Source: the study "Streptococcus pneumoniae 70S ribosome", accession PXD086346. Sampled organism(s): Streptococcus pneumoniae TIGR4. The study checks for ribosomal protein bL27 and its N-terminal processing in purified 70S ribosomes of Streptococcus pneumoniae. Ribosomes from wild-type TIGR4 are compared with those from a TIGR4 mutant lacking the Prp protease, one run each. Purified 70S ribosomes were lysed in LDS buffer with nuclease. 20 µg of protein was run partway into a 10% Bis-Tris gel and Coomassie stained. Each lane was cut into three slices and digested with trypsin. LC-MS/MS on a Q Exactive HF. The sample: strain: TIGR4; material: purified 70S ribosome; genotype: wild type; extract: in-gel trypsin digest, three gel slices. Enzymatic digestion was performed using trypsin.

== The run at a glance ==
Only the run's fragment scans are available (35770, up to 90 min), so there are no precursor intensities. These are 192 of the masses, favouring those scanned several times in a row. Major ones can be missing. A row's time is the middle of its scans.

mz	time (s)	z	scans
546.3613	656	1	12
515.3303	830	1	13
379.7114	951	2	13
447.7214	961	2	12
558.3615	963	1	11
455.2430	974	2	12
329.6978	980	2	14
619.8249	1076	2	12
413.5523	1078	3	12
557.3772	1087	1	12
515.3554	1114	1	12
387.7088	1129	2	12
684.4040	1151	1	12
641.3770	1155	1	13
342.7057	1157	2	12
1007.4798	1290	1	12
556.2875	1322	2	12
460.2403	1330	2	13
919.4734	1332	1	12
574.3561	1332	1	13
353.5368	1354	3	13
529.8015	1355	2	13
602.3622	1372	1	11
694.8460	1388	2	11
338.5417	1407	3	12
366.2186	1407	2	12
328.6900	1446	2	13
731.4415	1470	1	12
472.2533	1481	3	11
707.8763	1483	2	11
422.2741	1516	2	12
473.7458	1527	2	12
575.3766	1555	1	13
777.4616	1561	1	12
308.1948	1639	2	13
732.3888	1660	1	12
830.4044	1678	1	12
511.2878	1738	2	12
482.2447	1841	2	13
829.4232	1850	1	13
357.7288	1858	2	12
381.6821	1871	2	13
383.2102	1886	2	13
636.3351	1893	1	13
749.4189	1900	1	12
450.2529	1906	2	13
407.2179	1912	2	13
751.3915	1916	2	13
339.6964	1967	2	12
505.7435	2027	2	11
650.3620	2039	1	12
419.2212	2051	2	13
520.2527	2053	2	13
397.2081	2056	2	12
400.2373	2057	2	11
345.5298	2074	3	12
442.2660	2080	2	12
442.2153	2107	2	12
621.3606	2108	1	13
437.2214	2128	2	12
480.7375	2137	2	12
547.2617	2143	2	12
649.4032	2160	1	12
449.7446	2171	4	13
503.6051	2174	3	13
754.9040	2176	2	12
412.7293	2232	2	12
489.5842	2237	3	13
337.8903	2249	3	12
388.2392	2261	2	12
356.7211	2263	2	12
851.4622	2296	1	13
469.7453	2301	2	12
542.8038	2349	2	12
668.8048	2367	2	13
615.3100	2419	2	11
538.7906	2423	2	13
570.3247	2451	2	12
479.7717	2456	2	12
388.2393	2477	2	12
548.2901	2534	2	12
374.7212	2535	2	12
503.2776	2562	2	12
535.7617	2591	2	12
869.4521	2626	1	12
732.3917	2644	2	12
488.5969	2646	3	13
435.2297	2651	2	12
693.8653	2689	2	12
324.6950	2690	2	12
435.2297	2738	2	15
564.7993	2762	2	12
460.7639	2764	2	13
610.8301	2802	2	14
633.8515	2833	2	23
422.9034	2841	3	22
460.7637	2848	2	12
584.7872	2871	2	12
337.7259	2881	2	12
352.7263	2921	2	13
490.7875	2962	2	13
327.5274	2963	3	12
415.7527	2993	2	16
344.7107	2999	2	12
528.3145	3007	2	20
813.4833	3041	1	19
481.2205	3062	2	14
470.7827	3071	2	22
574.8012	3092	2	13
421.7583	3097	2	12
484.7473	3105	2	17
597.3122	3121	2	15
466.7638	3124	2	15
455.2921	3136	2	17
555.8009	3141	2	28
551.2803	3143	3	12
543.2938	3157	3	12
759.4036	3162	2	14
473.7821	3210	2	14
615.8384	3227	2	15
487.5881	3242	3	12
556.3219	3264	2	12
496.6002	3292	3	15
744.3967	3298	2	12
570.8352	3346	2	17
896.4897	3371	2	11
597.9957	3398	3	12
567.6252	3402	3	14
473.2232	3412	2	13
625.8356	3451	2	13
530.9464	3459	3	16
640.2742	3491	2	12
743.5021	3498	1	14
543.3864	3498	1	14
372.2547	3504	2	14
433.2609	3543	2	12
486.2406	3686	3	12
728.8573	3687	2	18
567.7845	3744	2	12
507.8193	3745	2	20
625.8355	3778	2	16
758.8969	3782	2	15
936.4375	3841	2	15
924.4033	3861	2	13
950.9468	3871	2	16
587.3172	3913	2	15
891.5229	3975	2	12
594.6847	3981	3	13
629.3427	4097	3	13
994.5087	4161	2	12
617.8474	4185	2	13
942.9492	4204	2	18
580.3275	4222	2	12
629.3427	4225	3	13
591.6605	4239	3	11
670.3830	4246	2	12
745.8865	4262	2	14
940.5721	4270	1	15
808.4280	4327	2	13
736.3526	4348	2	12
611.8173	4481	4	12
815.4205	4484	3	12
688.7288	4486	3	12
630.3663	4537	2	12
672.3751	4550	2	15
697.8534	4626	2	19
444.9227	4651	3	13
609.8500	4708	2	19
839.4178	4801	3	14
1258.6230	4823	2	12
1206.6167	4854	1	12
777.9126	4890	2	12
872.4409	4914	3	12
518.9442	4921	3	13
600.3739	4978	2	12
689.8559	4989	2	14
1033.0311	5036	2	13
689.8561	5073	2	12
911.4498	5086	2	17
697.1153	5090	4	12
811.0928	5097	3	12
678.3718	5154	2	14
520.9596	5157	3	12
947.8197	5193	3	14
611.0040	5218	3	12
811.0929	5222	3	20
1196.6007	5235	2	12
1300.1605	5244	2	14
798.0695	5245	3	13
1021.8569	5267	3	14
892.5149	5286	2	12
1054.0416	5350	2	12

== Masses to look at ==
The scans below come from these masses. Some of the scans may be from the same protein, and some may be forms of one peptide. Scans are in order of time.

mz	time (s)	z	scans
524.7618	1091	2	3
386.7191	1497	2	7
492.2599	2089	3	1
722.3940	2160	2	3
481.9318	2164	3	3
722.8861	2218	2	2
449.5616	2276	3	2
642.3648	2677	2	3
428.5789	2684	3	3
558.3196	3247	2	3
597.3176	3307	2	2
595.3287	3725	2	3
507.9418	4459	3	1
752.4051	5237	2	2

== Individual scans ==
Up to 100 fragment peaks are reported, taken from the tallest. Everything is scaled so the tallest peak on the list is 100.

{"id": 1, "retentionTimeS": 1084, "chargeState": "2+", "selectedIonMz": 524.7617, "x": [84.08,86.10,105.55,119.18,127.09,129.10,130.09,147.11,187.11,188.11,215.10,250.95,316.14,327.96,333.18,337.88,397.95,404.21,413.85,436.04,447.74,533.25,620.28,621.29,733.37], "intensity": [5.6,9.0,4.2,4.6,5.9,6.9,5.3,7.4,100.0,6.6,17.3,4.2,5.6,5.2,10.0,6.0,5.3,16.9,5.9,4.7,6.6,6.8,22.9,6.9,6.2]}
Proposed peptides:
1. DVTLSEAGEK - near certain
Protein: Cyclic-di-AMP phosphodiesterase (SP_2205, A0A0H2USK7)
Matched peaks: 86.10 [immonium L/I], 129.10 [y1-H2O], 130.09 [y1-NH3], 147.11 [y1], 215.10 [b2], 333.18 [y3], 404.21 [y4], 533.25 [y5], 620.28 [y6], 733.37 [y7]

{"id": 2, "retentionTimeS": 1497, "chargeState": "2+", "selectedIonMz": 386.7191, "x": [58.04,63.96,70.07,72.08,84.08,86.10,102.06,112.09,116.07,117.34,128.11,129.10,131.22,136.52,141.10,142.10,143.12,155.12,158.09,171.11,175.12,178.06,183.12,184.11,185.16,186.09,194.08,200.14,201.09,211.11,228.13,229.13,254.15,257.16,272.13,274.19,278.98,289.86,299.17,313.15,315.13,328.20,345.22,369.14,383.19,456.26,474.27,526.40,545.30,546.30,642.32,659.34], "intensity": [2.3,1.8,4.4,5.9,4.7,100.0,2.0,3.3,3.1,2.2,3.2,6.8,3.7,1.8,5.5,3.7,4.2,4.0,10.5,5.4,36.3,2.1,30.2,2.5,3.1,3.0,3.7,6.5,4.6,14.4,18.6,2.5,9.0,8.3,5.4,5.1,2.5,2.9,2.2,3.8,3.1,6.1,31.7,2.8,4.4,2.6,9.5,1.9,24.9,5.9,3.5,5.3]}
Proposed peptides:
1. LNAEAVR - near certain
Protein: UPF0154 protein SP_1882 (SP_1882, P67293)
Matched peaks: 72.08 [immonium V], 86.10 [immonium L/I], 102.06 [immonium E], 112.09 [immonium R-NH3], 143.12 [internal AV-CO], 158.09 [y1-NH3], 171.11 [internal AV], 175.12 [y1], 186.09 [internal NA], 200.14 [a2], 201.09 [internal AE], 211.11 [b2-NH3], 228.13 [b2], 257.16 [y2-NH3], 272.13 [internal AEA], 274.19 [y2], 299.17 [b3], 315.13 [internal NAE], 328.20 [y3-NH3], 345.22 [y3], 456.26 [y4-H2O], 474.27 [y4], 545.30 [y5], 642.32 [y6-NH3], 659.34 [y6]

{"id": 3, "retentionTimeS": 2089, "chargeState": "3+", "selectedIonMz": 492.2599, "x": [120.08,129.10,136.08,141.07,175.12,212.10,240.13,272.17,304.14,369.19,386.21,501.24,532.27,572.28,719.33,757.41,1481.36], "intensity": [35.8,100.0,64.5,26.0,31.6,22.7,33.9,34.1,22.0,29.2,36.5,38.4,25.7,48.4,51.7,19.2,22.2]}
Proposed peptides:
1. KQIEKEFADNPR - very likely
Protein: UPF0154 protein SP_1882 (SP_1882, P67293)
Matched peaks: 120.08 [b2-H2O^2+], 175.12 [y1], 212.10 [internal NP], 240.13 [b2-NH3], 272.17 [y2], 369.19 [y3-NH3], 386.21 [y3], 501.24 [y4], 572.28 [y5]

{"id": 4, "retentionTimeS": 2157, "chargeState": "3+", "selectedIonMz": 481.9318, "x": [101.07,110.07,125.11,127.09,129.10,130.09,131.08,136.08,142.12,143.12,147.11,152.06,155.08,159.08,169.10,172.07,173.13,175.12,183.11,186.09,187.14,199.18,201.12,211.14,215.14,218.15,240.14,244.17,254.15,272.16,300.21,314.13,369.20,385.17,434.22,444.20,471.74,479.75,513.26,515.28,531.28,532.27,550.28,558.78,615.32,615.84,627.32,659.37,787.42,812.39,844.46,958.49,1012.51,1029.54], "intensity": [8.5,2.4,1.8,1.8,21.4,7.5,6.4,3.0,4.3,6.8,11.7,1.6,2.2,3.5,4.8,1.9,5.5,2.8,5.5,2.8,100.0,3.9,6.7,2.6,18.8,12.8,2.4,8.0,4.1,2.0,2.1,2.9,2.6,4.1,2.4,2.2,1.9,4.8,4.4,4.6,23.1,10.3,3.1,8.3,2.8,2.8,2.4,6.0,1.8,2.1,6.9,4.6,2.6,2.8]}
Proposed peptides:
1. TLLSANGQKPSEAK - near certain
Protein: UPF0154 protein SP_1882 (SP_1882, P67293)
Matched peaks: 101.07 [immonium Q], 129.10 [y1-H2O], 130.09 [y1-NH3], 131.08 [internal SA-CO], 147.11 [y1], 159.08 [internal SA], 172.07 [internal NG], 186.09 [internal AN], 187.14 [a2], 201.12 [y2-NH3], 215.14 [b2], 218.15 [y2], 254.15 [internal LSA-H2O], 272.16 [internal LSA], 385.17 [internal PSEA], 434.22 [y4], 479.75 [y9^2+], 513.26 [y5-H2O], 515.28 [y10^2+], 531.28 [y5], 550.28 [y11-NH3^2+], 558.78 [y11^2+], 615.32 [y12^2+], 659.37 [y6], 787.42 [y7], 844.46 [y8], 958.49 [y9], 1012.51 [y10-NH3], 1029.54 [y10]

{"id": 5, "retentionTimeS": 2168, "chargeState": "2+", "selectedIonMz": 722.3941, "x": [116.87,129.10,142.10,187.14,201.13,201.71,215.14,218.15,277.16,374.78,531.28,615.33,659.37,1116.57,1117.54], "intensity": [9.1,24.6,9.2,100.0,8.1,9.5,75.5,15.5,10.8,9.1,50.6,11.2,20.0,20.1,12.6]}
Same neutral mass as scan 4, at another charge and at about the same time. Recurring here: scan 4's b2, y2, y5, y6 and y12^2+.
Proposed peptides:
1. TLLSANGQKPSEAK - very likely
Protein: UPF0154 protein SP_1882 (SP_1882, P67293)
Matched peaks: 129.10 [y1-H2O], 187.14 [a2], 201.13 [y2-NH3], 215.14 [b2], 218.15 [y2], 531.28 [y5], 615.33 [y12^2+], 659.37 [y6], 1116.57 [y11]

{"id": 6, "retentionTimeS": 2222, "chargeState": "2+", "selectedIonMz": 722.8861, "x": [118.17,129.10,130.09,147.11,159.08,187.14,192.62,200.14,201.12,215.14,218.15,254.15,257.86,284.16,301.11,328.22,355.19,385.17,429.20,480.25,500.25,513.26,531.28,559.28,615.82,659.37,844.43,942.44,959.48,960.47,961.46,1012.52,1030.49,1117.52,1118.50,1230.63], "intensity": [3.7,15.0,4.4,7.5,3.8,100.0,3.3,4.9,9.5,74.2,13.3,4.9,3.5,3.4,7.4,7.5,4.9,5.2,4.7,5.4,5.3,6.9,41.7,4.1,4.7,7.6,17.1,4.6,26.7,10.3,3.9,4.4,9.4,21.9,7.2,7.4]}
Against scan 5, the neutral mass is about 0.98 Da heavier. Shared peaks include that scan's b2, y2, y5 and y6. Shifted by that mass, divided by the ion's charge: scan 5's y12^2+ to 615.82.
Proposed peptides:
1. TLLSAN(deam)GQKPSEAK - likely
2. TLLSANGQ(deam)KPSEAK - long shot
Protein: UPF0154 protein SP_1882 (SP_1882, P67293)
Matched peaks for the first candidate: 129.10 [y1-H2O], 130.09 [y1-NH3], 147.11 [y1], 159.08 [internal SA], 187.14 [a2], 200.14 [y2-H2O], 201.12 [y2-NH3], 215.14 [b2], 218.15 [y2], 301.11 [internal N(deam)GQ], 328.22 [b3], 385.17 [internal PSEA], 480.25 [y9^2+], 513.26 [y5-H2O], 531.28 [y5], 559.28 [y11^2+], 615.82 [y12^2+], 659.37 [y6], 942.44 [y9-NH3], 959.48 [y9], 1230.63 [y12]

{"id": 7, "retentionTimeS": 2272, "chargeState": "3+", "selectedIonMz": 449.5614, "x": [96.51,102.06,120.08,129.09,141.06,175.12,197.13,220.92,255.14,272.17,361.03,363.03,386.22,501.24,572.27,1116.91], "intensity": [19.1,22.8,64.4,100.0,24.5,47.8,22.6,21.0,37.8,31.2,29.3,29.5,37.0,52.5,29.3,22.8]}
Against scan 3, this peptide measures about 128.10 Da lighter. Recurring here: scan 3's y1, y2, y3 and y4.
Proposed peptides:
1. QIEKEFADNPR - near certain
Protein: UPF0154 protein SP_1882 (SP_1882, P67293)
Matched peaks: 102.06 [immonium E], 120.08 [immonium F], 175.12 [y1], 255.14 [y2-NH3], 272.17 [y2], 386.22 [y3], 501.24 [y4]

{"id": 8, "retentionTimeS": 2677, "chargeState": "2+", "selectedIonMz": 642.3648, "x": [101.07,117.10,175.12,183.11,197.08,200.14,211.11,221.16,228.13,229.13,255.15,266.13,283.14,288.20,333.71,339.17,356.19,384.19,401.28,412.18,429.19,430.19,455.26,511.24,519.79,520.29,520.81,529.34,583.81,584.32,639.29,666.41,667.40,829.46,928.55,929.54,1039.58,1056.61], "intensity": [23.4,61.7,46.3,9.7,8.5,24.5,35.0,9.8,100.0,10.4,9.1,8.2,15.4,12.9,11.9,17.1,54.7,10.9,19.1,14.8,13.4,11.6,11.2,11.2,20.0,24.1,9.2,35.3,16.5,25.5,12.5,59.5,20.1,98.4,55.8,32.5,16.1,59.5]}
Proposed peptides:
1. VQQVYHQIIR - near certain
Protein: UPF0154 protein SP_1882 (SP_1882, P67293)
Matched peaks: 101.07 [immonium Q], 175.12 [y1], 200.14 [a2], 211.11 [b2-NH3], 228.13 [b2], 288.20 [y2], 333.71 [y5^2+], 339.17 [b3-NH3], 356.19 [b3], 401.28 [y3], 455.26 [b4], 520.29 [y8-NH3^2+], 529.34 [y4], 584.32 [y9-NH3^2+], 666.41 [y5], 829.46 [y6], 928.55 [y7], 1039.58 [y8-NH3], 1056.61 [y8]

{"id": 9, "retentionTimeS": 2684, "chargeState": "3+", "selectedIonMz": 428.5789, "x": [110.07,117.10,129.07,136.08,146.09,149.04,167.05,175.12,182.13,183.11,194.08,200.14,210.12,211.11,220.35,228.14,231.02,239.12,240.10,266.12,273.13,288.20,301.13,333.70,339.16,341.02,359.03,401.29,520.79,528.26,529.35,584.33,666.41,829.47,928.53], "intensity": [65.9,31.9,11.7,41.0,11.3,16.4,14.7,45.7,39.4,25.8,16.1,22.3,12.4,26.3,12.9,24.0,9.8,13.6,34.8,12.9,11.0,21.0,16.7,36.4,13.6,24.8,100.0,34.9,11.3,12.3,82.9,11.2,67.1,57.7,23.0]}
Same neutral mass as scan 8, at another charge and at about the same time. Shared peaks include that scan's y1, y2, y3, y4, y5, y5^2+, y6 and y7.
Proposed peptides:
1. VQQVYHQIIR - near certain
Protein: UPF0154 protein SP_1882 (SP_1882, P67293)
Matched peaks: 110.07 [immonium H], 136.08 [immonium Y], 175.12 [y1], 200.14 [a2], 210.12 [b2-H2O], 211.11 [b2-NH3], 228.14 [b2], 273.13 [internal YH-CO], 288.20 [y2], 301.13 [internal YH], 333.70 [y5^2+], 339.16 [b3-NH3], 401.29 [y3], 528.26 [internal QVYH], 529.35 [y4], 584.33 [y9-NH3^2+], 666.41 [y5], 829.47 [y6], 928.53 [y7]

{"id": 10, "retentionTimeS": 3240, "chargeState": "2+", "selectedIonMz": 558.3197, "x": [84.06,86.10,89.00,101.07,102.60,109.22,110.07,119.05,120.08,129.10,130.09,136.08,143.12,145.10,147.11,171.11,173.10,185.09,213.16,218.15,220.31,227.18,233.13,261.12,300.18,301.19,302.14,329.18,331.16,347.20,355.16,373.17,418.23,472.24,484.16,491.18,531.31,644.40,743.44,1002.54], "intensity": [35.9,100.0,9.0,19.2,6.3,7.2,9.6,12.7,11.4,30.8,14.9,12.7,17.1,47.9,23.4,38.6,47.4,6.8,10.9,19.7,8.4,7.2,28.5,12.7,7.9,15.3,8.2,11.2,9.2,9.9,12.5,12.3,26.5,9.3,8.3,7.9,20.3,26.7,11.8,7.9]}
Proposed peptides:
1. LGSDVLIAEAK - near certain
Protein: Cyclic-di-AMP phosphodiesterase (SP_2205, A0A0H2USK7)
Matched peaks: 86.10 [immonium L/I], 129.10 [y1-H2O], 130.09 [y1-NH3], 143.12 [a2], 147.11 [y1], 171.11 [b2], 213.16 [internal VL], 218.15 [y2], 329.18 [y3-H2O], 347.20 [y3], 355.16 [b4-H2O], 373.17 [b4], 418.23 [y4], 472.24 [b5], 531.31 [y5], 644.40 [y6], 1002.54 [y10]

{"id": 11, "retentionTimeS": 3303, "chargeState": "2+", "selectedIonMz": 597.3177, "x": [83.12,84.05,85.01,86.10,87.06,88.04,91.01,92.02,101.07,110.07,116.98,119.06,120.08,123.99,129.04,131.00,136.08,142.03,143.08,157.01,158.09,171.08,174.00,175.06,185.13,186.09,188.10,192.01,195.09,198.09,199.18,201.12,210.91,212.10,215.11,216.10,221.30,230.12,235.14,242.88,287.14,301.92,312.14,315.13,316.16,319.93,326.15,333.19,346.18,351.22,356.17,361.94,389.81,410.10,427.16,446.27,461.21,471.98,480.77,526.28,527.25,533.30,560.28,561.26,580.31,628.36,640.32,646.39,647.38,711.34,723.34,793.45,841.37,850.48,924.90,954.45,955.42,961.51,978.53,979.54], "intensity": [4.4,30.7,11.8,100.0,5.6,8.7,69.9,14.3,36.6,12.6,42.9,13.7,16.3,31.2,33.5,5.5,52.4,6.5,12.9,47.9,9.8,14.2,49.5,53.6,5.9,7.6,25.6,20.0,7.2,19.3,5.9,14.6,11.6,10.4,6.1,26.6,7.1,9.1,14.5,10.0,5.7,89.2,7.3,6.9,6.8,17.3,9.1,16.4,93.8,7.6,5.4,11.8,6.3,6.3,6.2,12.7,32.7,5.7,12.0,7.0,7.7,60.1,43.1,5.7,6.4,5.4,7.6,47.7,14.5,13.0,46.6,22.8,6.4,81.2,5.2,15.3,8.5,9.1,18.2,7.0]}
Proposed peptides:
1. NTQGFISISAR - near certain
Protein: Cyclic-di-AMP phosphodiesterase (SP_2205, A0A0H2USK7)
Matched peaks: 86.10 [immonium L/I], 87.06 [a1], 101.07 [immonium Q], 120.08 [immonium F], 158.09 [y1-NH3], 188.10 [a2], 198.09 [b2-H2O], 216.10 [b2], 316.16 [a3], 326.15 [b3-H2O], 333.19 [y3], 446.27 [y4], 480.77 [y9-H2O^2+], 533.30 [y5], 646.39 [y6], 793.45 [y7], 850.48 [y8], 961.51 [y9-NH3], 978.53 [y9]
Probable second peptide in the scan: IAGHFNAQDIYVDGNR (3+), giving 185.13 [b2], 461.21 [y4], 526.28 [b5], 560.28 [y5], 640.32 [b6], 723.34 [y6], 954.45 [b9]

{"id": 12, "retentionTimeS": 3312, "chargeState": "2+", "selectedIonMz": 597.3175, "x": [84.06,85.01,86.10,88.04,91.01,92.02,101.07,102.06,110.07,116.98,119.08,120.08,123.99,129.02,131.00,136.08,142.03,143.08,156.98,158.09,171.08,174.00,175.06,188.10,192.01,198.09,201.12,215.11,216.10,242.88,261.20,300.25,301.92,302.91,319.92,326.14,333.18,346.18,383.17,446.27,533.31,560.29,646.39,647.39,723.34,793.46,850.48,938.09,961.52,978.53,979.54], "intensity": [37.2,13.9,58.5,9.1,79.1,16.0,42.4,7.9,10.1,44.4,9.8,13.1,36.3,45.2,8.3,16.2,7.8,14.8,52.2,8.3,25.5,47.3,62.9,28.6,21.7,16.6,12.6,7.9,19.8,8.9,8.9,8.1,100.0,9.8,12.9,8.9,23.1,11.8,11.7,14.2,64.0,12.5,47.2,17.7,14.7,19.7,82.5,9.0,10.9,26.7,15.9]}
The same precursor as scan 11 and at about the same time. Shared peaks include that scan's b2, y3, y4, y5, y6, y7, y8 and y9.
Proposed peptides:
1. NTQGFISISAR - near certain
Protein: Cyclic-di-AMP phosphodiesterase (SP_2205, A0A0H2USK7)
Matched peaks: 86.10 [immonium L/I], 101.07 [immonium Q], 120.08 [immonium F], 158.09 [y1-NH3], 188.10 [a2], 198.09 [b2-H2O], 216.10 [b2], 326.14 [b3-H2O], 333.18 [y3], 383.17 [b4-H2O], 446.27 [y4], 533.31 [y5], 646.39 [y6], 793.46 [y7], 850.48 [y8], 961.52 [y9-NH3], 978.53 [y9]

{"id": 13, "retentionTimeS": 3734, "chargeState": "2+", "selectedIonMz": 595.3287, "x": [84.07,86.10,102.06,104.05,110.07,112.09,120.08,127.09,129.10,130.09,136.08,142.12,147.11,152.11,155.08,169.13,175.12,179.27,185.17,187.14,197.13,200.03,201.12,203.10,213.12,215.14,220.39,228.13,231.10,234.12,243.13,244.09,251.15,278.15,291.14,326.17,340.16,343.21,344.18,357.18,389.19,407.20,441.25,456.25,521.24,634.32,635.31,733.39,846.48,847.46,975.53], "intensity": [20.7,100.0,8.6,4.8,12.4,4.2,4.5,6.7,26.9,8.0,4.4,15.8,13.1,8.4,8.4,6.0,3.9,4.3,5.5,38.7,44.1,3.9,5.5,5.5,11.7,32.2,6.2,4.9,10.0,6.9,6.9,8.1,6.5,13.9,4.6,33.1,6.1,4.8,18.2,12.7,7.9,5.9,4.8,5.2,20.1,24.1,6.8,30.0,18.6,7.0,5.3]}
Proposed peptides:
1. LTEIVLNEMK - near certain
Protein: Cyclic-di-AMP phosphodiesterase (SP_2205, A0A0H2USK7)
Matched peaks: 86.10 [immonium L/I], 102.06 [immonium E], 104.05 [immonium M], 129.10 [y1-H2O], 130.09 [y1-NH3], 147.11 [y1], 187.14 [a2], 197.13 [b2-H2O], 203.10 [internal TE-CO], 215.14 [b2], 231.10 [internal TE], 243.13 [internal EI], 278.15 [y2], 326.17 [b3-H2O], 344.18 [b3], 357.18 [internal LNE], 389.19 [y3-H2O], 407.20 [y3], 456.25 [internal VLNE], 521.24 [y4], 634.32 [y5], 733.39 [y6], 846.48 [y7], 975.53 [y8]

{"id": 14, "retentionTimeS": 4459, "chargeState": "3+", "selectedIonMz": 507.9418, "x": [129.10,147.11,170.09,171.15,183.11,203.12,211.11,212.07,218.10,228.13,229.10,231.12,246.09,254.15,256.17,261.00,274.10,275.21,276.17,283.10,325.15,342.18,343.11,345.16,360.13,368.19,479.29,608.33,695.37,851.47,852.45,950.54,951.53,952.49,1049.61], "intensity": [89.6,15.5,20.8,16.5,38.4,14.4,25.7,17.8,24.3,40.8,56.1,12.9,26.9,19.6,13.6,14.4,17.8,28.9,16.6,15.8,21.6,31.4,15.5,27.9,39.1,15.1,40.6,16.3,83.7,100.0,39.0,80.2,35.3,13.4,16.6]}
Proposed peptides: unidentified

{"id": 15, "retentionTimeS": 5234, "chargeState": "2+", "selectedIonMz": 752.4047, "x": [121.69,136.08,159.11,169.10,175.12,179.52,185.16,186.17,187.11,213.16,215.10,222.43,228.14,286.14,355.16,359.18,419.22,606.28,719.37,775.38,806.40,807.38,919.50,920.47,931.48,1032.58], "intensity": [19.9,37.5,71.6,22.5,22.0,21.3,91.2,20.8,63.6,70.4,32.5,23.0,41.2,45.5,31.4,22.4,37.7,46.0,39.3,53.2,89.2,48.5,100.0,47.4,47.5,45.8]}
Proposed peptides:
1. SVVDAILSLTESNR - near certain
Protein: Glycosyl transferase, family 2 (SP_1606, A0A0H2UQY5)
Matched peaks: 159.11 [a2], 169.10 [b2-H2O], 175.12 [y1], 187.11 [b2], 215.10 [internal VD], 286.14 [internal VDA], 606.28 [y5], 719.37 [y6], 806.40 [y7], 919.50 [y8], 1032.58 [y9]

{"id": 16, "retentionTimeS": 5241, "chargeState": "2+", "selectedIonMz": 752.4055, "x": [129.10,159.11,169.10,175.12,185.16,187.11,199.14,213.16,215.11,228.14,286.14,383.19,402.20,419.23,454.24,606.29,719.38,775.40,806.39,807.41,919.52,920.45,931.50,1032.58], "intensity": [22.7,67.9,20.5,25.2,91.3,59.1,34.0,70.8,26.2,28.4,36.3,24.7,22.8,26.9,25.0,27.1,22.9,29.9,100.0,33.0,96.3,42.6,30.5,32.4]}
The same precursor as scan 15 and at about the same time. The peaks in common include scan 15's b2, y1, y5, y7 and y9.
Proposed peptides:
1. SVVDAILSLTESNR - very likely
Protein: Glycosyl transferase, family 2 (SP_1606, A0A0H2UQY5)
Matched peaks: 159.11 [a2], 169.10 [b2-H2O], 175.12 [y1], 187.11 [b2], 383.19 [b4-H2O], 454.24 [b5-H2O], 606.29 [y5], 806.39 [y7], 1032.58 [y9]

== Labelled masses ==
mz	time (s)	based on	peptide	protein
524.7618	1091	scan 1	DVTLSEAGEK	Cyclic-di-AMP phosphodiesterase (A0A0H2USK7)
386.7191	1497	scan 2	LNAEAVR	SP_1882
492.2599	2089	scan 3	KQIEKEFADNPR	SP_1882
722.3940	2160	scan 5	TLLSANGQKPSEAK	SP_1882
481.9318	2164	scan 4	TLLSANGQKPSEAK	SP_1882
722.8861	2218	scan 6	TLLSAN(deam)GQKPSEAK (site uncertain)	SP_1882
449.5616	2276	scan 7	QIEKEFADNPR	SP_1882
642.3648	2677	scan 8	VQQVYHQIIR	SP_1882
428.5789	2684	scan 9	VQQVYHQIIR	SP_1882
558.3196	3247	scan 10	LGSDVLIAEAK	Cyclic-di-AMP phosphodiesterase (A0A0H2USK7)
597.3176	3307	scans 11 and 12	NTQGFISISAR	Cyclic-di-AMP phosphodiesterase (A0A0H2USK7)
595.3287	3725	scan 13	LTEIVLNEMK	Cyclic-di-AMP phosphodiesterase (A0A0H2USK7)
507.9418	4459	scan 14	unlabelled	-
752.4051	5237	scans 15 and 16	SVVDAILSLTESNR	Glycosyl transferase, family 2 (A0A0H2UQY5)

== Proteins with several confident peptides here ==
- Scans 1, 10, 11, 12 and 13: 4 peptides of Cyclic-di-AMP phosphodiesterase (SP_2205, A0A0H2USK7). These scans cover residues 551-561, 593-603 and 632-651 of its 657 residues.
- Scans 2, 3, 4, 5, 6, 7, 8 and 9: 5 peptides of UPF0154 protein SP_1882 (SP_1882, P67293). These scans cover residues 27-69 of its 82 residues.